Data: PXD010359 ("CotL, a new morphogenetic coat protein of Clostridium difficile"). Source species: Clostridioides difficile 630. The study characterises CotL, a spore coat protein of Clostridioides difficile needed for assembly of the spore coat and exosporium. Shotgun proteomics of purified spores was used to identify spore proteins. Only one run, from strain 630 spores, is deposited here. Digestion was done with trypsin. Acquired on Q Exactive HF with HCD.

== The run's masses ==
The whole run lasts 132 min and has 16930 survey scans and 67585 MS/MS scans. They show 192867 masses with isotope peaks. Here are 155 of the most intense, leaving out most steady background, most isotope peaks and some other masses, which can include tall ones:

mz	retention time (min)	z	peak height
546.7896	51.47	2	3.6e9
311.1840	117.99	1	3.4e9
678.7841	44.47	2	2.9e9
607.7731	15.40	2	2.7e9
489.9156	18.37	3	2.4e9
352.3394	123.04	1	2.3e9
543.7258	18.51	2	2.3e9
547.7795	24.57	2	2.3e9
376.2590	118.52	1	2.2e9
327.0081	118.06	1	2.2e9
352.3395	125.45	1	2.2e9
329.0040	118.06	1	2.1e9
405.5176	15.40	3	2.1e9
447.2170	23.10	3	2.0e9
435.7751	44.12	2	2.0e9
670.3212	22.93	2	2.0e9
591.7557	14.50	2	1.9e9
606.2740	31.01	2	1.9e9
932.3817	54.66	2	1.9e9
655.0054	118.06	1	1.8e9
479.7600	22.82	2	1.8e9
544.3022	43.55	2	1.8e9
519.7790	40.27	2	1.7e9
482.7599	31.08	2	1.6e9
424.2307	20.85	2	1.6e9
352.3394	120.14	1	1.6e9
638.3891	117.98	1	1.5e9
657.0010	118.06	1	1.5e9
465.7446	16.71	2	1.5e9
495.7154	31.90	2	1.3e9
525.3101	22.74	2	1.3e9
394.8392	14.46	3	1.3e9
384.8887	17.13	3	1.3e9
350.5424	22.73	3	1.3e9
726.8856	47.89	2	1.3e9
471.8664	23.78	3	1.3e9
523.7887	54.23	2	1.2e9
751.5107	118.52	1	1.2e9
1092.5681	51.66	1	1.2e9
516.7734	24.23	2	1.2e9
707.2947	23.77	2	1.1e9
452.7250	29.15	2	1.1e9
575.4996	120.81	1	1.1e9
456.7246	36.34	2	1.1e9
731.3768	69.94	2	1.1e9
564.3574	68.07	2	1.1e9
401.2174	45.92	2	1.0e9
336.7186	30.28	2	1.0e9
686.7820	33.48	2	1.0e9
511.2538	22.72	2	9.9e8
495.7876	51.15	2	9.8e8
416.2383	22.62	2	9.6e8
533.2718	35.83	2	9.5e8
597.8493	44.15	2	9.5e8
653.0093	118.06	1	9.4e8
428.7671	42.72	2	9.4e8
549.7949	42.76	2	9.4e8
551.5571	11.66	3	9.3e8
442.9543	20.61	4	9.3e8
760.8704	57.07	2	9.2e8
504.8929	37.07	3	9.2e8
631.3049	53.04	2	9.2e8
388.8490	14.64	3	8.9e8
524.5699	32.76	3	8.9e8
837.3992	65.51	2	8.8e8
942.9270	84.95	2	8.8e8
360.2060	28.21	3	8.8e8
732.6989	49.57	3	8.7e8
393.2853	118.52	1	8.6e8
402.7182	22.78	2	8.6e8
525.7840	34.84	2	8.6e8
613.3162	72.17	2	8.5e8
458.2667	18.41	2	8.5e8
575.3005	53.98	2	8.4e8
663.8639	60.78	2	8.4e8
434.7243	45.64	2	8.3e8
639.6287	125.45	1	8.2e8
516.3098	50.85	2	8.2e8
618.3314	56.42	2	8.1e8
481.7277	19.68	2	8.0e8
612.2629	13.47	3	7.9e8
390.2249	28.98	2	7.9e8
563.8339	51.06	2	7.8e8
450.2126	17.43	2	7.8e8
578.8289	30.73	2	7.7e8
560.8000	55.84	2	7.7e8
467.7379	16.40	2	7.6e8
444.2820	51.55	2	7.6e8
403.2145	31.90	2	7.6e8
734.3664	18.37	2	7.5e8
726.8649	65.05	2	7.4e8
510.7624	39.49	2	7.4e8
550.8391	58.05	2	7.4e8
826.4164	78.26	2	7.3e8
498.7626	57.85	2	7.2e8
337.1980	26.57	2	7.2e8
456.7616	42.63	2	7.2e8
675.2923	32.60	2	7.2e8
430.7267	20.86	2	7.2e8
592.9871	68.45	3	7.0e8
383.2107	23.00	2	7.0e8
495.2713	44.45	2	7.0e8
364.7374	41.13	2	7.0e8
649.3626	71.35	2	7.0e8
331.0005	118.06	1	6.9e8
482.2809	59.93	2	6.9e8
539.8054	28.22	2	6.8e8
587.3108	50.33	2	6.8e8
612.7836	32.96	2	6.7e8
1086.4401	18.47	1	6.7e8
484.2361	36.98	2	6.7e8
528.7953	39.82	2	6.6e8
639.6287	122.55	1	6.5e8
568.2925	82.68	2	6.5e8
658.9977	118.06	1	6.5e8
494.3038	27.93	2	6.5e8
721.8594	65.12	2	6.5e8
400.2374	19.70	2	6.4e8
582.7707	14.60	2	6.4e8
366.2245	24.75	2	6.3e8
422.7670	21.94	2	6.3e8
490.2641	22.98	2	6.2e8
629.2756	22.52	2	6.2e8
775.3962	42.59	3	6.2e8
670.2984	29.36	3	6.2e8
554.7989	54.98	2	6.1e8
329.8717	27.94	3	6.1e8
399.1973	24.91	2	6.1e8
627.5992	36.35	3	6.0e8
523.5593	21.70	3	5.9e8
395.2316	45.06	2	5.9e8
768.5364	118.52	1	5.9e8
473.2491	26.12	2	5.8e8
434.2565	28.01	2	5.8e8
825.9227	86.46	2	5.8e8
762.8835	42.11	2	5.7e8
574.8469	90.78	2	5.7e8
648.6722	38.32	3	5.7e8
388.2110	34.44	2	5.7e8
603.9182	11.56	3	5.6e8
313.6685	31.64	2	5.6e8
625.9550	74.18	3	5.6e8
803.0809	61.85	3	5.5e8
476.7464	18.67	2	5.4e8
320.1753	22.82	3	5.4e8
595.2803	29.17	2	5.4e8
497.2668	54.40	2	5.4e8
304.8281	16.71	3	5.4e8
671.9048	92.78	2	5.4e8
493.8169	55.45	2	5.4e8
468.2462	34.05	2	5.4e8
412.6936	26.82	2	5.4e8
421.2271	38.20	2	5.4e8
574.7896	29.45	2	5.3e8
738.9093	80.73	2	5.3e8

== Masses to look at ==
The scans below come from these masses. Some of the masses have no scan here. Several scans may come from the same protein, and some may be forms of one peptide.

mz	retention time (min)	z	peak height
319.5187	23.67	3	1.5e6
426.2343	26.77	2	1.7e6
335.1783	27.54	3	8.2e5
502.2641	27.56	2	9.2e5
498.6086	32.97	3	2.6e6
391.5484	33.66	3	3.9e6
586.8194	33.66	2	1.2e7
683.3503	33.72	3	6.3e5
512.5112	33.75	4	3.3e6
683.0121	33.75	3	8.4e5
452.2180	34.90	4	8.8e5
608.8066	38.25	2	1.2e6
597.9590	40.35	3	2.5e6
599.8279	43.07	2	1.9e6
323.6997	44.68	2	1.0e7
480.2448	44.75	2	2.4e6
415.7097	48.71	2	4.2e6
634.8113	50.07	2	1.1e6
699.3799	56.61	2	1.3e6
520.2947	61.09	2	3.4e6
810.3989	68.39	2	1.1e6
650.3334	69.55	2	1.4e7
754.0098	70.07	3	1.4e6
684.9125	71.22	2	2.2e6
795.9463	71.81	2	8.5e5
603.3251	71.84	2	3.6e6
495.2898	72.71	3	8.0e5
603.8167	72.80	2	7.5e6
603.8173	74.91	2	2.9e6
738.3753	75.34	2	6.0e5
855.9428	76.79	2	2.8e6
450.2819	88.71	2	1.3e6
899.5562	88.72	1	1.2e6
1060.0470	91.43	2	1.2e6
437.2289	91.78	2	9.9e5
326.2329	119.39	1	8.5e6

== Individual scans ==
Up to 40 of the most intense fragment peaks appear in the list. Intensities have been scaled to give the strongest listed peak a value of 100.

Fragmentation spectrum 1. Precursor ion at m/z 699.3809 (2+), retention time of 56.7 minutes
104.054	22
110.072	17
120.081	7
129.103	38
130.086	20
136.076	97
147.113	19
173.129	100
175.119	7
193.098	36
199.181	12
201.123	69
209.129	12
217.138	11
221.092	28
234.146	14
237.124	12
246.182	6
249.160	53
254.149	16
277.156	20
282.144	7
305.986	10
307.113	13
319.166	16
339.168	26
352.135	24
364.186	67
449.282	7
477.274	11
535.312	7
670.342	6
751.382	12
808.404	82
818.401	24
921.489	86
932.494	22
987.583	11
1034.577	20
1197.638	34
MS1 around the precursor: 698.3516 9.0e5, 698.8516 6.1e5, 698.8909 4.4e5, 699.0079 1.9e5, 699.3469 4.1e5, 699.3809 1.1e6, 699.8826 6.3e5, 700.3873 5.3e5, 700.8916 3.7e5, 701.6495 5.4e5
Leading candidate: TVYIIGSESTISK
Match confidence: 99%
Source protein: Cell wall binding protein cwp9 (cwp9, Q183N5)
Labelled peaks:
147.113: y1
234.146: y2
535.312: y5
751.382: y7
808.404: y8
921.489: y9
1034.577: y10
1197.638: y11
201.123: b2
364.186: b3
477.274: b4
129.103: y1-H2O
130.086: y1-NH3
173.129: a2
249.160: internal YI-CO
277.156: internal YI
136.076: imm(Y)

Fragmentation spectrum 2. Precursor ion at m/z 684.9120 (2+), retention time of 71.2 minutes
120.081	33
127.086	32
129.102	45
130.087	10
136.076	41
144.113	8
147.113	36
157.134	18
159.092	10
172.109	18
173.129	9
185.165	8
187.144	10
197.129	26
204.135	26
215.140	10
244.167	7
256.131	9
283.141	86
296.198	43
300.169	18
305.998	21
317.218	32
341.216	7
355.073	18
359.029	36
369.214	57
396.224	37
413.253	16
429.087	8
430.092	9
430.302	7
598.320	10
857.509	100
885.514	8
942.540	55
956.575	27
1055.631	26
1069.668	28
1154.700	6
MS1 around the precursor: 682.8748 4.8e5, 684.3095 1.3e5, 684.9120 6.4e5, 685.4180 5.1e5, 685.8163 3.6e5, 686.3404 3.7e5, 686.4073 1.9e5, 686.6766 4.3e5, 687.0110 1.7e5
Leading candidate: LTVLGGINQNVIK
Match confidence: 90%
Source protein: Cell wall binding protein cwp9 (cwp9, Q183N5)
Labelled peaks:
147.113: y1
885.514: y8
942.540: y9
1055.631: y10
1154.700: y11
215.140: b2
129.102: y1-H2O
130.087: y1-NH3
197.129: b2-H2O
296.198: b3-H2O
187.144: a2

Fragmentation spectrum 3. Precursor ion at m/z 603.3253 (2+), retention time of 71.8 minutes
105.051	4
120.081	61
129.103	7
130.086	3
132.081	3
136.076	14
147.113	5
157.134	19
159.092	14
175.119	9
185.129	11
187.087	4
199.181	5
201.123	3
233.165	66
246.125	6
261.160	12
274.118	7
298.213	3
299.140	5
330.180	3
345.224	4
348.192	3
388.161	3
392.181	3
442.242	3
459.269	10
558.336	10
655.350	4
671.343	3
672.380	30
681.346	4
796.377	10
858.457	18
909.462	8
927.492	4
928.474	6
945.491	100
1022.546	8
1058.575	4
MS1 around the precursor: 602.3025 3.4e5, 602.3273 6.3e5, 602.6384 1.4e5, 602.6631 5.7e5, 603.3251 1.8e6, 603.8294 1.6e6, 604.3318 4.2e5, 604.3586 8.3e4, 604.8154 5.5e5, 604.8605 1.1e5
Leading candidate: FISWNVNGIR
Match confidence: 99%
Source protein: Exodeoxyribonuclease (exoA, Q18BK4)
Labelled peaks:
175.119: y1
345.224: y3
459.269: y4
558.336: y5
672.380: y6
858.457: y7
945.491: y8
1058.575: y9
261.160: b2
348.192: b3
442.242: y4-NH3
655.350: y6-NH3
330.180: b3-H2O
233.165: a2
201.123: internal IS
246.125: internal SW-CO
274.118: internal SW
388.161: internal SWN
120.081: imm(F)
159.092: imm(W)

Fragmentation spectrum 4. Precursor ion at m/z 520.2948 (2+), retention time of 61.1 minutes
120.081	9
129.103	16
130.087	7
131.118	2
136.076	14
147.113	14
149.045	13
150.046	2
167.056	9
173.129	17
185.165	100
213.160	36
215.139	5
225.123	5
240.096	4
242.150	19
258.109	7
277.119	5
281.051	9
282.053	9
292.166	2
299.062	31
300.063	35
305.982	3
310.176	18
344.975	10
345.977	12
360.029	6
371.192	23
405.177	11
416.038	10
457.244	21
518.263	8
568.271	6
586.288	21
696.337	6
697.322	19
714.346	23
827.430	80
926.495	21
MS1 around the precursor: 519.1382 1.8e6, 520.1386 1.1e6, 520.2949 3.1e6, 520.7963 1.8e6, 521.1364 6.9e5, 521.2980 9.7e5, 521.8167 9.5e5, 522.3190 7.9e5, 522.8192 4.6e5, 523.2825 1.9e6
Leading candidate: IVIQEFYK
Match confidence: 99%
Source protein: Cell wall binding protein cwp9 (cwp9, Q183N5)
Labelled peaks:
147.113: y1
310.176: y2
457.244: y3
586.288: y4
714.346: y5
827.430: y6
926.495: y7
213.160: b2
129.103: y1-H2O
130.087: y1-NH3
292.166: y2-H2O
696.337: y5-H2O
697.322: y5-NH3
185.165: a2
240.096: internal QE-H2O
242.150: internal IQ
258.109: internal QE
277.119: internal EF
371.192: internal IQE
405.177: internal QEF
518.263: internal IQEF
120.081: imm(F)
136.076: imm(Y)

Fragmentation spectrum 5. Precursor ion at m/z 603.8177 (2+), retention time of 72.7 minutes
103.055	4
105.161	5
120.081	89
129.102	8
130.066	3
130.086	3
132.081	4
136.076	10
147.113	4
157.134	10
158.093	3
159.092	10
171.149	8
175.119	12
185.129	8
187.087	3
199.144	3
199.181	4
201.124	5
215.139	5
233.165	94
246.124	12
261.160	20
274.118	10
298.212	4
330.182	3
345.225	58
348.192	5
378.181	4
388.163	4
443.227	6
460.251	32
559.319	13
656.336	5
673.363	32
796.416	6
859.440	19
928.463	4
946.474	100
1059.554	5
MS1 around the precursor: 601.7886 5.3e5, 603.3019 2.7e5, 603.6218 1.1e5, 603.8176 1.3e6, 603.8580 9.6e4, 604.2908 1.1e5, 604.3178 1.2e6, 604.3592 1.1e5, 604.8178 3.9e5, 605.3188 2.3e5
Compared with scan 3, this peptide measures about 0.98 Da heavier. Recurring here: that scan's b2, b3, y1 and y3. Moved by the same mass: that scan's y4 to 460.251, y5 to 559.319, y6 to 673.363, y7 to 859.440, y8 to 946.474.
Leading candidate: FISWNVN[+0.9840]GIR
Match confidence: 99%
Source protein: Exodeoxyribonuclease (exoA, Q18BK4)
Labelled peaks:
175.119: y1
345.225: y3
460.251: y4
559.319: y5
673.363: y6
859.440: y7
946.474: y8
1059.554: y9
261.160: b2
348.192: b3
158.093: y1-NH3
443.227: y4-NH3
656.336: y6-NH3
928.463: y8-H2O
330.182: b3-H2O
233.165: a2
201.124: internal IS
246.124: internal SW-CO
274.118: internal SW
388.163: internal SWN
120.081: imm(F)
159.092: imm(W)

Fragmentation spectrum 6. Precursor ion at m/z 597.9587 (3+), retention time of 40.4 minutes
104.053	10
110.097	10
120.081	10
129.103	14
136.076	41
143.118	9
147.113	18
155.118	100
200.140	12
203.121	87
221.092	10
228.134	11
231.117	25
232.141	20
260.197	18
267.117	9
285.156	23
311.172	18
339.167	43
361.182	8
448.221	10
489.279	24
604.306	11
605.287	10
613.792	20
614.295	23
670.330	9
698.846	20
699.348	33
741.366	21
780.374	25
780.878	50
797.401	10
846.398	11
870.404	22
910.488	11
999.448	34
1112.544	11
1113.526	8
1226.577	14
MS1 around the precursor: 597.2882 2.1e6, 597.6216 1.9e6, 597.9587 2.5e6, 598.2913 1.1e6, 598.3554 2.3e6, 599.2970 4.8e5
Leading candidate: VMYGINIEEHDKEGR with an M+2 precursor
Match confidence: 99%
Source protein: Exodeoxyribonuclease (exoA, Q18BK4)
Labelled peaks:
232.141: y2
361.182: y3
489.279: y4
604.306: y5
741.366: y6
870.404: y7
999.448: y8
1112.544: y9
1226.577: y10
613.792: y10++
670.330: y11++
698.846: y12++
780.374: y13++
231.117: b2
203.121: a2
200.140: internal IN-CO
221.092: internal YG
228.134: internal IN
285.156: internal GIN
448.221: internal YGIN
104.053: imm(M)
136.076: imm(Y)
614.295: y10++ iso1
699.348: y12++ iso1
780.878: y13++ iso1

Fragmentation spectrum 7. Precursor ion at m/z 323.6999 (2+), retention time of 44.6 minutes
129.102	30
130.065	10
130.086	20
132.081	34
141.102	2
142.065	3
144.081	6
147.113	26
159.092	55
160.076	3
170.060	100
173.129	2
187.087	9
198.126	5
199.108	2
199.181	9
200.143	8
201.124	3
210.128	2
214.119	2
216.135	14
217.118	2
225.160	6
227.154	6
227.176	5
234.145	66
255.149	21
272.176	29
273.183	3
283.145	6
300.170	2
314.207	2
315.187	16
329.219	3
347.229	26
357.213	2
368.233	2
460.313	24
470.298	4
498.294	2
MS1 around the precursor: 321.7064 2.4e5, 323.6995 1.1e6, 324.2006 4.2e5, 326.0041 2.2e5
Leading candidate: unidentified

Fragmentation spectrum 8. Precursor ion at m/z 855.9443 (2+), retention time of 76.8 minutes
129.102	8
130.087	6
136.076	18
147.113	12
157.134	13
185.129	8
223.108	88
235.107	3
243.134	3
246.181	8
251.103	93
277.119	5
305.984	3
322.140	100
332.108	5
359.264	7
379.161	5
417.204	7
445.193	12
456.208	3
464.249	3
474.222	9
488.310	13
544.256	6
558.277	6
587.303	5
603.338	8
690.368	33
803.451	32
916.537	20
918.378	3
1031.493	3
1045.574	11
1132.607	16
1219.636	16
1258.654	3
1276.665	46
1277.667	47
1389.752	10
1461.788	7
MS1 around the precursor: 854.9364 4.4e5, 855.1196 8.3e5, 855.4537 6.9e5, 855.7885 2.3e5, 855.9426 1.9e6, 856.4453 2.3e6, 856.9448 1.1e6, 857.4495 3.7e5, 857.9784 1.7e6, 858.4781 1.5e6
Leading candidate: SYALGSSEIISDELVK
Match confidence: 99%
Source protein: Cell wall binding protein cwp9 (cwp9, Q183N5)
Labelled peaks:
147.113: y1
246.181: y2
359.264: y3
488.310: y4
603.338: y5
690.368: y6
803.451: y7
916.537: y8
1045.574: y9
1132.607: y10
1219.636: y11
1276.665: y12
1389.752: y13
251.103: b2
322.140: b3
129.102: y1-H2O
130.087: y1-NH3
1258.654: y12-H2O
223.108: a2
157.134: internal AL-CO
185.129: internal AL
235.107: internal YA
243.134: internal EI
332.108: internal SDE
445.193: internal ISDE
136.076: imm(Y)
1277.667: y12 iso1

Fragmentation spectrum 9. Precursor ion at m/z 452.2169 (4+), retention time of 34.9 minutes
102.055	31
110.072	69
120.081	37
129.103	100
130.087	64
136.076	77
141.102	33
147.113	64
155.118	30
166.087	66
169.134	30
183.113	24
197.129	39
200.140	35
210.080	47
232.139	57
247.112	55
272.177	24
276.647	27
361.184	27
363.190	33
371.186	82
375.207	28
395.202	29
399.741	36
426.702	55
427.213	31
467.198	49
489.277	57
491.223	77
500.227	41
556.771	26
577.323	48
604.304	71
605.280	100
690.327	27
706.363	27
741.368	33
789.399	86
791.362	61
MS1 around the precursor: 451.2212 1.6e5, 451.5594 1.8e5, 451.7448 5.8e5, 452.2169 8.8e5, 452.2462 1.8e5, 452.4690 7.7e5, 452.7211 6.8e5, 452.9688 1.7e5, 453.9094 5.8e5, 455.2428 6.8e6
Leading candidate: VM[+15.9949]YGINIEEHDKEGR
Match confidence: 99%
Source protein: Exodeoxyribonuclease (exoA, Q18BK4)
Labelled peaks:
232.139: y2
361.184: y3
489.277: y4
604.304: y5
741.368: y6
371.186: y6++
500.227: y8++
556.771: y9++
247.112: b2
467.198: b4
426.702: y7-H2O++
491.223: y8-H2O++
605.280: y10-NH3++
690.327: y12-NH3++
183.113: b2-CH4SO
789.399: b7-H2O
102.055: imm(E)
110.072: imm(H)
136.076: imm(Y)

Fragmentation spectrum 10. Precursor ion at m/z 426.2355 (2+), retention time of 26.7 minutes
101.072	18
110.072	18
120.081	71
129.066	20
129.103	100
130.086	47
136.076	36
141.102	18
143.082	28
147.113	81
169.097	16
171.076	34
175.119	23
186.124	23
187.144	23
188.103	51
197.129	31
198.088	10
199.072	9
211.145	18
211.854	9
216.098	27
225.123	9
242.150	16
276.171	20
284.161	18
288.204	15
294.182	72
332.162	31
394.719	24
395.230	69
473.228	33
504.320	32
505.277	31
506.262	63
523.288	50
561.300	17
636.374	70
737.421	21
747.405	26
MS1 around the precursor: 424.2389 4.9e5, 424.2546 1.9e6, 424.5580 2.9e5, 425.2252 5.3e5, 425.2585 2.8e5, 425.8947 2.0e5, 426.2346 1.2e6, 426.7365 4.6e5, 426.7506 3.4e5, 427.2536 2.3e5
Leading candidate: NTIQTFK
Match confidence: 99%
Source protein: 3-methyl-2-oxobutanoate hydroxymethyltransferase (panB, Q18C32)
Labelled peaks:
147.113: y1
294.182: y2
395.230: y3
523.288: y4
636.374: y5
737.421: y6
216.098: b2
129.103: y1-H2O
130.086: y1-NH3
276.171: y2-H2O
505.277: y4-H2O
506.262: y4-NH3
198.088: b2-H2O
199.072: b2-NH3
188.103: a2
242.150: internal IQ
101.072: imm(Q)
120.081: imm(F)

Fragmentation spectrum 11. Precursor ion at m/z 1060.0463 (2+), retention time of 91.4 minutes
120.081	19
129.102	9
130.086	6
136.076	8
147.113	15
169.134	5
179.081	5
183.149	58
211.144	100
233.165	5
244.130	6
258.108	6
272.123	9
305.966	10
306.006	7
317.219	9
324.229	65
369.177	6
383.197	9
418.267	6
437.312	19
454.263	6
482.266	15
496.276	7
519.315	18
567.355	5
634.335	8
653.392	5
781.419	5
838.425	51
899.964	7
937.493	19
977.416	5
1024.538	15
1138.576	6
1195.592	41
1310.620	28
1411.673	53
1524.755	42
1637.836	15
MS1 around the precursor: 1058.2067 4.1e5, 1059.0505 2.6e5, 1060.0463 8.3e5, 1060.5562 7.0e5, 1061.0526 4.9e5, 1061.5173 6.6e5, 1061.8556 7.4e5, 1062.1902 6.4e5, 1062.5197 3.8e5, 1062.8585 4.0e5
Leading candidate: DGVPIILTDGNSVGFDTTGLK
Match confidence: 99%
Source protein: Cell wall binding protein cwp9 (cwp9, Q183N5)
Labelled peaks:
147.113: y1
317.219: y3
418.267: y4
519.315: y5
634.335: y6
781.419: y7
838.425: y8
937.493: y9
1024.538: y10
1138.576: y11
1195.592: y12
1310.620: y13
1411.673: y14
1524.755: y15
1637.836: y16
272.123: b3
369.177: b4
482.266: b5
129.102: y1-H2O
130.086: y1-NH3
244.130: a3
454.263: a5
183.149: internal PI-CO
211.144: internal PI
324.229: internal PII
437.312: internal PIIL
653.392: internal PIILTD
120.081: imm(F)

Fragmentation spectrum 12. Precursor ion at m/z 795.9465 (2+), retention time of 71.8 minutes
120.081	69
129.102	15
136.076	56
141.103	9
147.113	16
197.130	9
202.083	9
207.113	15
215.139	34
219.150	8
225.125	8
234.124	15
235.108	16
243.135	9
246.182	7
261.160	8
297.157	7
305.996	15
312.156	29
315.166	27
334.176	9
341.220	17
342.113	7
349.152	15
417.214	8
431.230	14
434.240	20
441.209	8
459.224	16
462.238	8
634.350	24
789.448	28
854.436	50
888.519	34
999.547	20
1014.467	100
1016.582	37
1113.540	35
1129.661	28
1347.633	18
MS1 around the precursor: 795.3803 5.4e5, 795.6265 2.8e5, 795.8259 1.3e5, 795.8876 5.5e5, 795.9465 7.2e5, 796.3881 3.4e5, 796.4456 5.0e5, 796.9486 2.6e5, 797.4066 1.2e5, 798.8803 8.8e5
Leading candidate: LSNFLQVNNTTIVK
Match confidence: 99%
Source protein: Aminotransferase (CD630_10700, Q18AR9)
Labelled peaks:
147.113: y1
246.182: y2
789.448: y7
888.519: y8
1016.582: y9
1129.661: y10
315.166: b3
462.238: b4
129.102: y1-H2O
999.547: y9-NH3
297.157: b3-H2O
434.240: a4
341.220: internal LQV
349.152: internal SNF
120.081: imm(F)

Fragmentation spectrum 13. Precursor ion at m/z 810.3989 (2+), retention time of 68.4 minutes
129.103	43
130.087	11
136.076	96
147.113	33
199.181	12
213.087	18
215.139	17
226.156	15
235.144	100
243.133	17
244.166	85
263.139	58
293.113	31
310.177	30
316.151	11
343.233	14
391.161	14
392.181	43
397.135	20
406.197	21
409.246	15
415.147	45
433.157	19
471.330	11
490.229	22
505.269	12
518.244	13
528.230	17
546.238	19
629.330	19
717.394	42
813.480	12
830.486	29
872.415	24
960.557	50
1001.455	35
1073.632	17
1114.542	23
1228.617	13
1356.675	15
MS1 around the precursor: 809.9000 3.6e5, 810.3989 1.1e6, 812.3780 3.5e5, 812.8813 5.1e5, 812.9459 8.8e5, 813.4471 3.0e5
Leading candidate: VYELLENEGYVYK with an M+1 precursor
Match confidence: 90%
Source protein: Aminotransferase (CD630_10700, Q18AR9)
Labelled peaks:
147.113: y1
310.177: y2
409.246: y3
629.330: y5
872.415: y7
1001.455: y8
1114.542: y9
1356.675: y11
263.139: b2
392.181: b3
505.269: b4
129.103: y1-H2O
130.087: y1-NH3
235.144: a2
215.139: internal EL-CO
243.133: internal EL
293.113: internal YE
406.197: internal YEL
136.076: imm(Y)

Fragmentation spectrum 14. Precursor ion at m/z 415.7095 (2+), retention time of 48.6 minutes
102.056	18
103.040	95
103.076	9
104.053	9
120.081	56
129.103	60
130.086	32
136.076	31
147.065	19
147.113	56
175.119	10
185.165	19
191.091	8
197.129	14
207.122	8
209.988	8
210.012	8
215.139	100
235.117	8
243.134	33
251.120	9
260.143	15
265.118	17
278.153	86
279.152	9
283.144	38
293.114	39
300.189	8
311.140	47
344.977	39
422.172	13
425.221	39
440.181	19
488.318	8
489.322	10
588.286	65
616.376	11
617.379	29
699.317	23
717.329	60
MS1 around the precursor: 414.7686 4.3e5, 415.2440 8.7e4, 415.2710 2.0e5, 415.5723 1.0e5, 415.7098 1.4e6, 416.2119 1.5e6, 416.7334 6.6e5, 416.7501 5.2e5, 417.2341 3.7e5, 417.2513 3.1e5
Leading candidate: unassigned

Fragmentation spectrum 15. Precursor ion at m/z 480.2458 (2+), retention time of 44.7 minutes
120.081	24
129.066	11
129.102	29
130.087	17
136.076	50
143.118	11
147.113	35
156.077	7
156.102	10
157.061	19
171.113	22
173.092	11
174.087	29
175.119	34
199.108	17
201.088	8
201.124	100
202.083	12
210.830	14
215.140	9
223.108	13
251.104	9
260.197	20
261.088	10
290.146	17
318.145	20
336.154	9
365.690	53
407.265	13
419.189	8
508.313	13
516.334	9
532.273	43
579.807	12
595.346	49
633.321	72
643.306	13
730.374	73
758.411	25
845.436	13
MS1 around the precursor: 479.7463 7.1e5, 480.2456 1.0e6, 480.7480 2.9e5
Leading candidate: NSYSTFLK
Match confidence: 99%
Source protein: Cell wall binding protein cwp9 (cwp9, Q183N5)
Labelled peaks:
147.113: y1
260.197: y2
407.265: y3
508.313: y4
595.346: y5
758.411: y6
845.436: y7
202.083: b2
129.102: y1-H2O
130.087: y1-NH3
174.087: a2
318.145: internal STF-H2O
336.154: internal STF
120.081: imm(F)
136.076: imm(Y)

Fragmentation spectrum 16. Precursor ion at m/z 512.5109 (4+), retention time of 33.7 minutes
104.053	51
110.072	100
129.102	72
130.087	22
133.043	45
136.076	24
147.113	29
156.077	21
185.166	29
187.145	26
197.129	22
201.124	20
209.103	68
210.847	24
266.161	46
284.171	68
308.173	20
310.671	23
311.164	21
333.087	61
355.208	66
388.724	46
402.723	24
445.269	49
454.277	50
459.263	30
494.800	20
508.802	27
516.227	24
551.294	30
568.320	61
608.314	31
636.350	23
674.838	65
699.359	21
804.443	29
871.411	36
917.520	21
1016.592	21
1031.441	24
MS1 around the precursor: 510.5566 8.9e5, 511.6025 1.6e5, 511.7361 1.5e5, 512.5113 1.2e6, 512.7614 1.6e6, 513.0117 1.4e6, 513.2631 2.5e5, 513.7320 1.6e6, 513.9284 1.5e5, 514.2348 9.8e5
Leading candidate: LDNHKPVIVC[+57.0215]GDMNVAHK
Match confidence: 99%
Source protein: Exodeoxyribonuclease (exoA, Q18BK4)
Labelled peaks:
147.113: y1
284.171: y2
355.208: y3
454.277: y4
568.320: y5
699.359: y6
871.411: y8
1031.441: y9
516.227: y9++
608.314: b5
804.443: b7
402.723: b7++
917.520: b8
459.263: b8++
1016.592: b9
508.802: b9++
674.838: b12++
129.102: y1-H2O
130.087: y1-NH3
266.161: y2-H2O
551.294: y5-NH3
201.124: a2
197.129: internal PV
209.103: internal AH
308.173: internal VAH
333.087: internal C[+57.0215]GD
104.053: imm(M)
110.072: imm(H)
133.043: imm(C(cam))

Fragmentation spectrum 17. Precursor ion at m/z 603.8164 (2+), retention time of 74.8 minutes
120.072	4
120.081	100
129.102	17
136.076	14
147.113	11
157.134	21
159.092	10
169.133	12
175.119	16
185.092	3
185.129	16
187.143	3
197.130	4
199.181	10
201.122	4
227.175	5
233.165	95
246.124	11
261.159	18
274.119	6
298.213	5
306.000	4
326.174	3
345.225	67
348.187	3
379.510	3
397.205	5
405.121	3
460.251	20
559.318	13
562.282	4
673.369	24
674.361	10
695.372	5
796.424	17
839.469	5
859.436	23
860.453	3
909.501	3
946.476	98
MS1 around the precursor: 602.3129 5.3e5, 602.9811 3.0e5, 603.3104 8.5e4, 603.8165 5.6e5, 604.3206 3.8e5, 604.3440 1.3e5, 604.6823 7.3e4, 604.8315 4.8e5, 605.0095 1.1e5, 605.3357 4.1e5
The same precursor as scan 5, but 2 min later. Recurring here: that scan's b3, y1, y3, y4, y5, y6, y7 and y8.
Leading candidate: FISWNVN[+0.9840]GIR
Match confidence: 99%
Source protein: Exodeoxyribonuclease (exoA, Q18BK4)
Labelled peaks:
175.119: y1
345.225: y3
460.251: y4
559.318: y5
673.369: y6
859.436: y7
946.476: y8
261.159: b2
348.187: b3
233.165: a2
201.122: internal IS
246.124: internal SW-CO
274.119: internal SW
120.081: imm(F)
159.092: imm(W)

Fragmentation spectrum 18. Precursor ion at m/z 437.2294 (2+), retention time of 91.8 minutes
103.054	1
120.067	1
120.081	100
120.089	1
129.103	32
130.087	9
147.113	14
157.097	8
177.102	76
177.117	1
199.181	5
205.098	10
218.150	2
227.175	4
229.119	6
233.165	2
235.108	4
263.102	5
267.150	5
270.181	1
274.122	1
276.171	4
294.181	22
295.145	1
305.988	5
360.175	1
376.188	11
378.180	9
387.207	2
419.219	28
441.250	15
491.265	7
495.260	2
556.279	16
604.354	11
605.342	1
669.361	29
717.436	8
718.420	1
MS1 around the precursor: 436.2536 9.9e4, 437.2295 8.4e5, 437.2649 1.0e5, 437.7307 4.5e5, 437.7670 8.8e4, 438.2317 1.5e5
Leading candidate: GFLDFFK
Match confidence: 95%
Source protein: Exodeoxyribonuclease (exoA, Q18BK4)
Labelled peaks:
147.113: y1
294.181: y2
441.250: y3
556.279: y4
669.361: y5
205.098: b2
129.103: y1-H2O
130.087: y1-NH3
276.171: y2-H2O
177.102: a2
229.119: internal LD
235.108: internal DF-CO
263.102: internal DF
267.150: internal FF-CO
295.145: internal FF
376.188: internal FLD
120.081: imm(F)

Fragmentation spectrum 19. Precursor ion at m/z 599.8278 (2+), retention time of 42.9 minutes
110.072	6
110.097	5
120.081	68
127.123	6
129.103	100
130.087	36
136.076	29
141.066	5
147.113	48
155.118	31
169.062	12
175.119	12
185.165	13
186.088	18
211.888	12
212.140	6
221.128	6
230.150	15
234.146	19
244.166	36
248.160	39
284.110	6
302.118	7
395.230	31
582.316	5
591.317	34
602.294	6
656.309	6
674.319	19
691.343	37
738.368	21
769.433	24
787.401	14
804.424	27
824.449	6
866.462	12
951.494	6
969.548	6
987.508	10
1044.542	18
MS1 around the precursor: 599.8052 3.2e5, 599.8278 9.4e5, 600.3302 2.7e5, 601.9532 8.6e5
Leading candidate: [+26.0157]-KGYSGTAIFTK
Match confidence: 90%
Source protein: Exodeoxyribonuclease (exoA, Q18BK4)
Labelled peaks:
147.113: y1
248.160: y2
395.230: y3
824.449: y8
987.508: y9
1044.542: y10
155.118: b1
212.140: b2
691.343: b7
804.424: b8
951.494: b9
129.103: y1-H2O
130.087: y1-NH3
230.150: y2-H2O
602.294: b6-H2O
674.319: b7-NH3
787.401: b8-NH3
127.123: a1
591.317: prec-NH3++
120.081: imm(F)
136.076: imm(Y)

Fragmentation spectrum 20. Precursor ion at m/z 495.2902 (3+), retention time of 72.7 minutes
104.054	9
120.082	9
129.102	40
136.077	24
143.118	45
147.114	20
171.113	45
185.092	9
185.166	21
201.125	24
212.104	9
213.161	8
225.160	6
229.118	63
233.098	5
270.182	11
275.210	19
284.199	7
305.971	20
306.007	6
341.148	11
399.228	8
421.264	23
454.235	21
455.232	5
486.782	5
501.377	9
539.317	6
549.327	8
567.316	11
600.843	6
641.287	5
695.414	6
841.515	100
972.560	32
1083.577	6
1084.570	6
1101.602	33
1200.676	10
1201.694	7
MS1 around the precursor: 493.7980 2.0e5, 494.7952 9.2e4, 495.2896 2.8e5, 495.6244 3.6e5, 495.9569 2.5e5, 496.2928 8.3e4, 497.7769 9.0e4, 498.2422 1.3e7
Leading candidate: IGIVEMPNELLKK
Match confidence: 99%
Source protein: Aminotransferase (CD630_10700, Q18AR9)
Labelled peaks:
147.114: y1
275.210: y2
501.377: y4
841.515: y7
421.264: y7++
972.560: y8
486.782: y8++
1101.602: y9
1200.676: y10
600.843: y10++
171.113: b2
284.199: b3
129.102: y1-H2O
1083.577: y9-H2O
1084.570: y9-NH3
143.118: a2
185.166: internal IV-CO
201.125: internal VE-CO
212.104: internal PN
213.161: internal IV
229.118: internal VE
270.182: internal GIV
341.148: internal PNE
399.228: internal GIVE
454.235: internal PNEL
567.316: internal PNELL
695.414: internal PNELLK
104.054: imm(M)

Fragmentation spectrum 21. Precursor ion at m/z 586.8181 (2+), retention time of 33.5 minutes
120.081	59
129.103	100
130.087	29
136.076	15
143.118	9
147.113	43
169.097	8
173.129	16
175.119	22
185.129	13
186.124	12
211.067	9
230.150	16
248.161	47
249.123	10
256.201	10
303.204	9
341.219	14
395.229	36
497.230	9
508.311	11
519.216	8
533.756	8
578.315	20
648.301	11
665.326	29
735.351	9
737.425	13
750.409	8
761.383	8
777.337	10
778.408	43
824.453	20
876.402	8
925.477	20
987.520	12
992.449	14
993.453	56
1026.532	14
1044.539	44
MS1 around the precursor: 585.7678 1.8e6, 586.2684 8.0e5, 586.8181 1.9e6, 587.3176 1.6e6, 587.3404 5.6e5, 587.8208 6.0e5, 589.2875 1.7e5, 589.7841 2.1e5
Compared with scan 19, this peptide measures about 26.02 Da lighter. Recurring here: scan 19's y1, y2, y3, y8, y9 and y10. Shifted by that mass: that scan's b2 to 186.124, b7 to 665.326, b8 to 778.408, b9 to 925.477.
Leading candidate: KGYSGTAIFTK
Match confidence: 99%
Source protein: Exodeoxyribonuclease (exoA, Q18BK4)
Labelled peaks:
147.113: y1
248.161: y2
395.229: y3
508.311: y4
737.425: y7
824.453: y8
987.520: y9
1044.539: y10
186.124: b2
665.326: b7
778.408: b8
925.477: b9
1026.532: b10
129.103: y1-H2O
130.087: y1-NH3
230.150: y2-H2O
169.097: b2-NH3
648.301: b7-NH3
761.383: b8-NH3
185.129: internal AI
249.123: internal FT
120.081: imm(F)
136.076: imm(Y)

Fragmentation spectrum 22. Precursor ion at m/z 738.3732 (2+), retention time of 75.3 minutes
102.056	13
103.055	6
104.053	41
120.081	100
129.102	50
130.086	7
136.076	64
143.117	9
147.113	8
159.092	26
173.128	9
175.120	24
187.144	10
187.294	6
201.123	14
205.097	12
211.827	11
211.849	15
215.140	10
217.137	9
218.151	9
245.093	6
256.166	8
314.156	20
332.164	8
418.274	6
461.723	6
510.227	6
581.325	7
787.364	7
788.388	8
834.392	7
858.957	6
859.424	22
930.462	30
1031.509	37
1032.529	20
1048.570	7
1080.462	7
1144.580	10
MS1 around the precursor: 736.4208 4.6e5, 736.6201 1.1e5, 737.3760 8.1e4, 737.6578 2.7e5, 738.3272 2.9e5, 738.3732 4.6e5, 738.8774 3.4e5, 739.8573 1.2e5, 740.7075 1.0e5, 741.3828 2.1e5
Leading candidate: LSMLTAYDYSIAK
Match confidence: 99%
Source protein: 3-methyl-2-oxobutanoate hydroxymethyltransferase (panB, Q18C32)
Labelled peaks:
147.113: y1
218.151: y2
418.274: y4
581.325: y5
859.424: y7
930.462: y8
1031.509: y9
1144.580: y10
201.123: b2
332.164: b3
129.102: y1-H2O
130.086: y1-NH3
314.156: b3-H2O
173.128: a2
187.144: internal LT-CO
215.140: internal LT
104.053: imm(M)
136.076: imm(Y)

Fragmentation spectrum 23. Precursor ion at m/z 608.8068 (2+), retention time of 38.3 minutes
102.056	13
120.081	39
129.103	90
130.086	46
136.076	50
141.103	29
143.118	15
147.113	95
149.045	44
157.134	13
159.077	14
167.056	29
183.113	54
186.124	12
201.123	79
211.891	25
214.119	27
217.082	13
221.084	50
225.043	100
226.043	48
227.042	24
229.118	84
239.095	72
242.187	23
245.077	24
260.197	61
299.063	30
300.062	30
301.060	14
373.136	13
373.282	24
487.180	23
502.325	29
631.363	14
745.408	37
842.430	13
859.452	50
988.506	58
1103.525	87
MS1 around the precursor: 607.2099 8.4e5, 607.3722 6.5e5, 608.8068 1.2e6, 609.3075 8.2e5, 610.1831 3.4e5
Leading candidate: LDENNEEILK
Match confidence: 99%
Source protein: Transcriptional regulator, MerR family (CD630_35830, Q181I6)
Labelled peaks:
147.113: y1
260.197: y2
373.282: y3
502.325: y4
631.363: y5
745.408: y6
859.452: y7
988.506: y8
1103.525: y9
229.118: b2
129.103: y1-H2O
130.086: y1-NH3
242.187: y2-H2O
842.430: y7-NH3
201.123: a2
217.082: internal DE-CO
245.077: internal DE
373.136: internal NEE
487.180: internal ENNE
102.056: imm(E)

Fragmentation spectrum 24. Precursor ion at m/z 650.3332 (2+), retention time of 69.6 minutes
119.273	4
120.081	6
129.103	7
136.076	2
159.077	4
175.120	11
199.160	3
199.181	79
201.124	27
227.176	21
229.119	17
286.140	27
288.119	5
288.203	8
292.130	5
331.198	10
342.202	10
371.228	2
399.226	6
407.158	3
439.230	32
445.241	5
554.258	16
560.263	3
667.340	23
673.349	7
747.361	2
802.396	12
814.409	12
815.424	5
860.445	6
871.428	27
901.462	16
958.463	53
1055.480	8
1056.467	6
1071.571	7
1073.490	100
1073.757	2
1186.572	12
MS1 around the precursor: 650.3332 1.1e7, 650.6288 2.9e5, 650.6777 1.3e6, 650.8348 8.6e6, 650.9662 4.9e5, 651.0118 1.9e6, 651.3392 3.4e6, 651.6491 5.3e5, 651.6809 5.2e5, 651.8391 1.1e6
Leading candidate: LLDSGFIDTYR
Match confidence: 99%
Source protein: Exodeoxyribonuclease (exoA, Q18BK4)
Labelled peaks:
175.120: y1
439.230: y3
554.258: y4
667.340: y5
814.409: y6
871.428: y7
958.463: y8
1073.490: y9
1186.572: y10
227.176: b2
342.202: b3
1055.480: y9-H2O
1056.467: y9-NH3
199.181: a2
201.124: internal LD-CO
229.119: internal LD
292.130: internal SGF
407.158: internal DSGF
120.081: imm(F)
136.076: imm(Y)

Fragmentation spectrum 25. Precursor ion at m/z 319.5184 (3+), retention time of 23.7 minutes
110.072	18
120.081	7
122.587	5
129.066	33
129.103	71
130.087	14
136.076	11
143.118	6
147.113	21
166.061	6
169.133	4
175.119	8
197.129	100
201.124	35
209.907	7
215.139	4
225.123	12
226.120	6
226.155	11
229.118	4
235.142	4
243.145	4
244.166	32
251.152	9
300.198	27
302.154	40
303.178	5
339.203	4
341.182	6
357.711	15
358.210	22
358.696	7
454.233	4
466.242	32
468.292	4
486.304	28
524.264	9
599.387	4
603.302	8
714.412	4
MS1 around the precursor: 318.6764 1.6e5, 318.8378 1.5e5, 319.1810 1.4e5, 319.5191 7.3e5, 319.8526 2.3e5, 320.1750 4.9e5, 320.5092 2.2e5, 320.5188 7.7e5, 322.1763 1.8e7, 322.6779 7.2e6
Leading candidate: EIDLKNPK
Match confidence: 99%
Source protein: Exodeoxyribonuclease (exoA, Q18BK4)
Labelled peaks:
147.113: y1
244.166: y2
122.587: y2++
358.210: y3
486.304: y4
599.387: y5
300.198: y5++
714.412: y6
357.711: y6++
129.103: y1-H2O
130.087: y1-NH3
226.155: y2-H2O
341.182: y3-NH3
468.292: y4-H2O
235.142: y4-NH3++
225.123: b2-H2O
215.139: a2

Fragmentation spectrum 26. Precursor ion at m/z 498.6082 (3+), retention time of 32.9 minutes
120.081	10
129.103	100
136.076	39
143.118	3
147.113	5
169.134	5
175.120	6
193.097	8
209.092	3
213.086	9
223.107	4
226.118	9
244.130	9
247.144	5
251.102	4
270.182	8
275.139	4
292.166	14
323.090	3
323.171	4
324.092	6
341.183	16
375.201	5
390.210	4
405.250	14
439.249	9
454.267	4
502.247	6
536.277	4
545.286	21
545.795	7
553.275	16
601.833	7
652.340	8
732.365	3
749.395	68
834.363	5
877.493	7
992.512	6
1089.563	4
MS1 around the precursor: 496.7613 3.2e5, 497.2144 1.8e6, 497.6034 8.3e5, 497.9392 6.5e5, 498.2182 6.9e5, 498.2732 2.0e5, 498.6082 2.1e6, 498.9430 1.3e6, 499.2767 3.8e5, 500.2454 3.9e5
Leading candidate: YKIPDKPVYTNR
Match confidence: 99%
Source protein: Cell wall binding protein cwp9 (cwp9, Q183N5)
Labelled peaks:
175.120: y1
390.210: y3
553.275: y4
652.340: y5
749.395: y6
375.201: y6++
877.493: y7
439.249: y7++
992.512: y8
1089.563: y9
545.286: y9++
601.833: y10++
292.166: b2
405.250: b3
732.365: y6-NH3
536.277: y9-H2O++
275.139: b2-NH3
213.086: internal PD
244.130: internal DK
341.183: internal PDK
454.267: internal KIPD
136.076: imm(Y)

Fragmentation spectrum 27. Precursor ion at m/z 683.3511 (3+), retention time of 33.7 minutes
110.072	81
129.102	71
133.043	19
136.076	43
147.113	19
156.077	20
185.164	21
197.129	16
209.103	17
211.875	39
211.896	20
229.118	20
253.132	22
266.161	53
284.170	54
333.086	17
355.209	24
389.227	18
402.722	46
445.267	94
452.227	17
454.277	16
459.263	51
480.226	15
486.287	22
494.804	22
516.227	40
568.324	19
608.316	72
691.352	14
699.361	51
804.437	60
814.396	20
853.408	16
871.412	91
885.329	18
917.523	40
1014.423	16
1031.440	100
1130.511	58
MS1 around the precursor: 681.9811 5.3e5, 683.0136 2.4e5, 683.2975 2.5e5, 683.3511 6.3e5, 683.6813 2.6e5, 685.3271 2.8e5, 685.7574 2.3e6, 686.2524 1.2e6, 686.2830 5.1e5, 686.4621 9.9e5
Leading candidate: LDNHKPVIVC[+57.0215]GDMNVAHK with an M+1 precursor
Match confidence: 90%
Source protein: Exodeoxyribonuclease (exoA, Q18BK4)
Labelled peaks:
147.113: y1
284.170: y2
355.209: y3
454.277: y4
568.324: y5
699.361: y6
814.396: y7
871.412: y8
1031.440: y9
516.227: y9++
1130.511: y10
229.118: b2
480.226: b4
608.316: b5
804.437: b7
402.722: b7++
917.523: b8
459.263: b8++
129.102: y1-H2O
266.161: y2-H2O
853.408: y8-H2O
1014.423: y9-NH3
452.227: a4
197.129: internal PV
209.103: internal AH
333.086: internal C[+57.0215]GD
110.072: imm(H)
133.043: imm(C(cam))

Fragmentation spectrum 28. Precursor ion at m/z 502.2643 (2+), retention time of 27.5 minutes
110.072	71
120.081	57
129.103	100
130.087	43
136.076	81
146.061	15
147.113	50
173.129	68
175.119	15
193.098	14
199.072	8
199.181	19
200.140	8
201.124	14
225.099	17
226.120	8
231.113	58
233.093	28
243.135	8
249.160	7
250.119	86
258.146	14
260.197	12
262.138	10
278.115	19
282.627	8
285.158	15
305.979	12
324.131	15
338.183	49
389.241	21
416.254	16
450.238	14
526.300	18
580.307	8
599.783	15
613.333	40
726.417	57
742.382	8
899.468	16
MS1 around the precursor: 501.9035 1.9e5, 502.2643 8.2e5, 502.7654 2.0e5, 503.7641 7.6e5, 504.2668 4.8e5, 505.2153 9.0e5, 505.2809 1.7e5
Leading candidate: NYLSHIEK
Match confidence: 99%
Source protein: Aminotransferase (CD630_10700, Q18AR9)
Labelled peaks:
147.113: y1
389.241: y3
526.300: y4
613.333: y5
726.417: y6
278.115: b2
129.103: y1-H2O
130.087: y1-NH3
258.146: y2-H2O
250.119: a2
173.129: internal LS-CO
201.124: internal LS
225.099: internal SH
243.135: internal IE
338.183: internal LSH
110.072: imm(H)
136.076: imm(Y)

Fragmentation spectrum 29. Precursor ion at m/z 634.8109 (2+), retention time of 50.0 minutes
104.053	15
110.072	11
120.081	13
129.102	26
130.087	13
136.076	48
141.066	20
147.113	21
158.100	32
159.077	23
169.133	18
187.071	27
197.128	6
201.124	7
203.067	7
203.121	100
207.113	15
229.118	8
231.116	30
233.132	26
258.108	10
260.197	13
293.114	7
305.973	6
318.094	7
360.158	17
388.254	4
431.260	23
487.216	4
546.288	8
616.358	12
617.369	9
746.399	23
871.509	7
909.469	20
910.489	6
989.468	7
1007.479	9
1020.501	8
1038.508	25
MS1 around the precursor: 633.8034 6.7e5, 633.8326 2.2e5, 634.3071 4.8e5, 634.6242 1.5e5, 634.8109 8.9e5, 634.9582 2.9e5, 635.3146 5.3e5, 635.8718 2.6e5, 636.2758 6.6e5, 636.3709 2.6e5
Leading candidate: MVEYLSDGNIK
Match confidence: 99%
Source protein: Aminotransferase (CD630_10700, Q18AR9)
Labelled peaks:
147.113: y1
260.197: y2
431.260: y4
546.288: y5
746.399: y7
909.469: y8
1038.508: y9
231.116: b2
360.158: b3
129.102: y1-H2O
130.087: y1-NH3
1020.501: y9-H2O
203.121: a2
201.124: internal LS
203.067: internal SD
229.118: internal VE
293.114: internal EY
104.053: imm(M)
136.076: imm(Y)

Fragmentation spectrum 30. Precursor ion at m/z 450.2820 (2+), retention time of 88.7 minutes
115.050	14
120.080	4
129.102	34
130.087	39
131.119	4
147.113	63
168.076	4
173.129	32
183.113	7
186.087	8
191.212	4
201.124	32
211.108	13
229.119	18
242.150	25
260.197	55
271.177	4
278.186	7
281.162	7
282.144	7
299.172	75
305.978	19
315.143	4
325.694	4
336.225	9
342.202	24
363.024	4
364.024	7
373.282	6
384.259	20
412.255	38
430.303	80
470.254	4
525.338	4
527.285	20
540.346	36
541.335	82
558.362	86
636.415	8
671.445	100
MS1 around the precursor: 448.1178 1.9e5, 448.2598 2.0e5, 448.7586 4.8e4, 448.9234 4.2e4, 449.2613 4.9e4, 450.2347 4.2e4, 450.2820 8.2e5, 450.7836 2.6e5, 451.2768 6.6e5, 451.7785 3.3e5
Leading candidate: DLLNAILK
Match confidence: 95%
Source protein: Phage protein (CD630_09531, Q184A2)
Labelled peaks:
147.113: y1
260.197: y2
373.282: y3
558.362: y5
671.445: y6
336.225: y6++
229.119: b2
342.202: b3
527.285: b5
129.102: y1-H2O
130.087: y1-NH3
541.335: y5-NH3
384.259: y7-NH3++
211.108: b2-H2O
201.124: a2
186.087: internal NA
299.172: internal LNA
412.255: internal LLNA

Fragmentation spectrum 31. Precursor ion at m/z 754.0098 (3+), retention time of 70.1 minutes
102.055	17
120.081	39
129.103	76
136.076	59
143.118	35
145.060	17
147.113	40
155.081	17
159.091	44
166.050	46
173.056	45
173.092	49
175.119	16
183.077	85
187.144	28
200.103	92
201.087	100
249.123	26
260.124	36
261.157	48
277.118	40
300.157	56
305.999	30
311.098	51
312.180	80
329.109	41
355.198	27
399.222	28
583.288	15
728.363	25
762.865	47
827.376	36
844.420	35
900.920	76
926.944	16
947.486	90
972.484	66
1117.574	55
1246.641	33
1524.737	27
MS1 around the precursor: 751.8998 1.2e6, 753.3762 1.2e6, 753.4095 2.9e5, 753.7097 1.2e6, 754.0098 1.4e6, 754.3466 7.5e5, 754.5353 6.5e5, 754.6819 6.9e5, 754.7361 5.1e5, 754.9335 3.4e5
Leading candidate: DGSSIFEYDEGLGSEELREK
Match confidence: 90%
Source protein: Aminotransferase (CD630_10700, Q18AR9)
Labelled peaks:
147.113: y1
947.486: y8
1117.574: y10
1246.641: y11
1524.737: y13
762.865: y13++
827.376: y14++
900.920: y15++
173.056: b2
129.103: y1-H2O
329.109: b4-H2O
145.060: a2
300.157: internal EGL
102.055: imm(E)
120.081: imm(F)
136.076: imm(Y)

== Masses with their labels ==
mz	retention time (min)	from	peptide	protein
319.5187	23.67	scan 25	EIDLKNPK	exoA
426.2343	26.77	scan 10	NTIQTFK	panB
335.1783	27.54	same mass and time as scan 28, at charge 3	NYLSHIEK	Aminotransferase (Q18AR9)
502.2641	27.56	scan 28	NYLSHIEK	Aminotransferase (Q18AR9)
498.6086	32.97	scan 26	YKIPDKPVYTNR	cwp9
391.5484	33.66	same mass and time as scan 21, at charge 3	KGYSGTAIFTK	exoA
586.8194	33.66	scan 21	KGYSGTAIFTK	exoA
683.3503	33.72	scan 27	LDNHKPVIVC[+57.0215]GDMNVAHK with an M+1 precursor	exoA
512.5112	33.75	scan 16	LDNHKPVIVC[+57.0215]GDMNVAHK	exoA
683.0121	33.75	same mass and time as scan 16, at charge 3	LDNHKPVIVC[+57.0215]GDMNVAHK	exoA
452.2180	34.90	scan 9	VM[+15.9949]YGINIEEHDKEGR	exoA
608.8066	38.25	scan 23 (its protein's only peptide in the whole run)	LDENNEEILK	Transcriptional regulator, MerR family (Q181I6) (rests on one peptide)
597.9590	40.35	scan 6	VMYGINIEEHDKEGR with an M+2 precursor	exoA
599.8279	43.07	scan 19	[+26.0157]-KGYSGTAIFTK	exoA
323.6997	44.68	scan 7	unknown	-
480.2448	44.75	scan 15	NSYSTFLK	cwp9
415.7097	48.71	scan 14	unknown	-
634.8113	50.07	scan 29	MVEYLSDGNIK	Aminotransferase (Q18AR9)
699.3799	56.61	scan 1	TVYIIGSESTISK	cwp9
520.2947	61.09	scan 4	IVIQEFYK	cwp9
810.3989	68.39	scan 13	VYELLENEGYVYK with an M+1 precursor	Aminotransferase (Q18AR9)
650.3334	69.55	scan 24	LLDSGFIDTYR	exoA
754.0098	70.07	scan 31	DGSSIFEYDEGLGSEELREK	Aminotransferase (Q18AR9)
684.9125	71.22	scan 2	LTVLGGINQNVIK	cwp9
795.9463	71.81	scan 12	LSNFLQVNNTTIVK	Aminotransferase (Q18AR9)
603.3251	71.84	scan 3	FISWNVNGIR	exoA
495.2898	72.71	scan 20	IGIVEMPNELLKK	Aminotransferase (Q18AR9)
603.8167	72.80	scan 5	FISWNVN[+0.9840]GIR	exoA
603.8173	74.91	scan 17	FISWNVN[+0.9840]GIR	exoA
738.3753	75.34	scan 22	LSMLTAYDYSIAK	panB
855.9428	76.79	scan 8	SYALGSSEIISDELVK	cwp9
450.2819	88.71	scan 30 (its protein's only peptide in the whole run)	DLLNAILK	Phage protein (Q184A2) (rests on one peptide)
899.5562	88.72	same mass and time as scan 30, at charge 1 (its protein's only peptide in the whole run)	DLLNAILK	Phage protein (Q184A2) (rests on one peptide)
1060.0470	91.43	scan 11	DGVPIILTDGNSVGFDTTGLK	cwp9
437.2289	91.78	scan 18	GFLDFFK	exoA
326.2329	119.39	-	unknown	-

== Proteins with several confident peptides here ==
- Scans 1, 2, 4, 8, 11, 15 and 26: 7 peptides of Cell wall binding protein cwp9 (cwp9, Q183N5). These scans cover residues 101-113, 176-212, 230-237, 283-295, 372-379 and 401-412 of its 467 residues.
- Scans 3, 5, 6, 9, 16, 17, 18, 19, 21, 24, 25 and 27: 7 peptides of Exodeoxyribonuclease (exoA, Q18BK4). These scans cover residues 3-12, 18-24, 60-70, 76-90, 133-158 and 177-187 of its 250 residues.
- Scans 10 and 22: 2 peptides of 3-methyl-2-oxobutanoate hydroxymethyltransferase (panB, Q18C32). These scans cover residues 3-9 and 18-30 of its 275 residues.
- Scans 12, 13, 20, 28, 29 and 31: 6 peptides of Aminotransferase (CD630_10700, Q18AR9). These scans cover residues 47-73, 134-164, 319-331 and 362-369 of its 484 residues.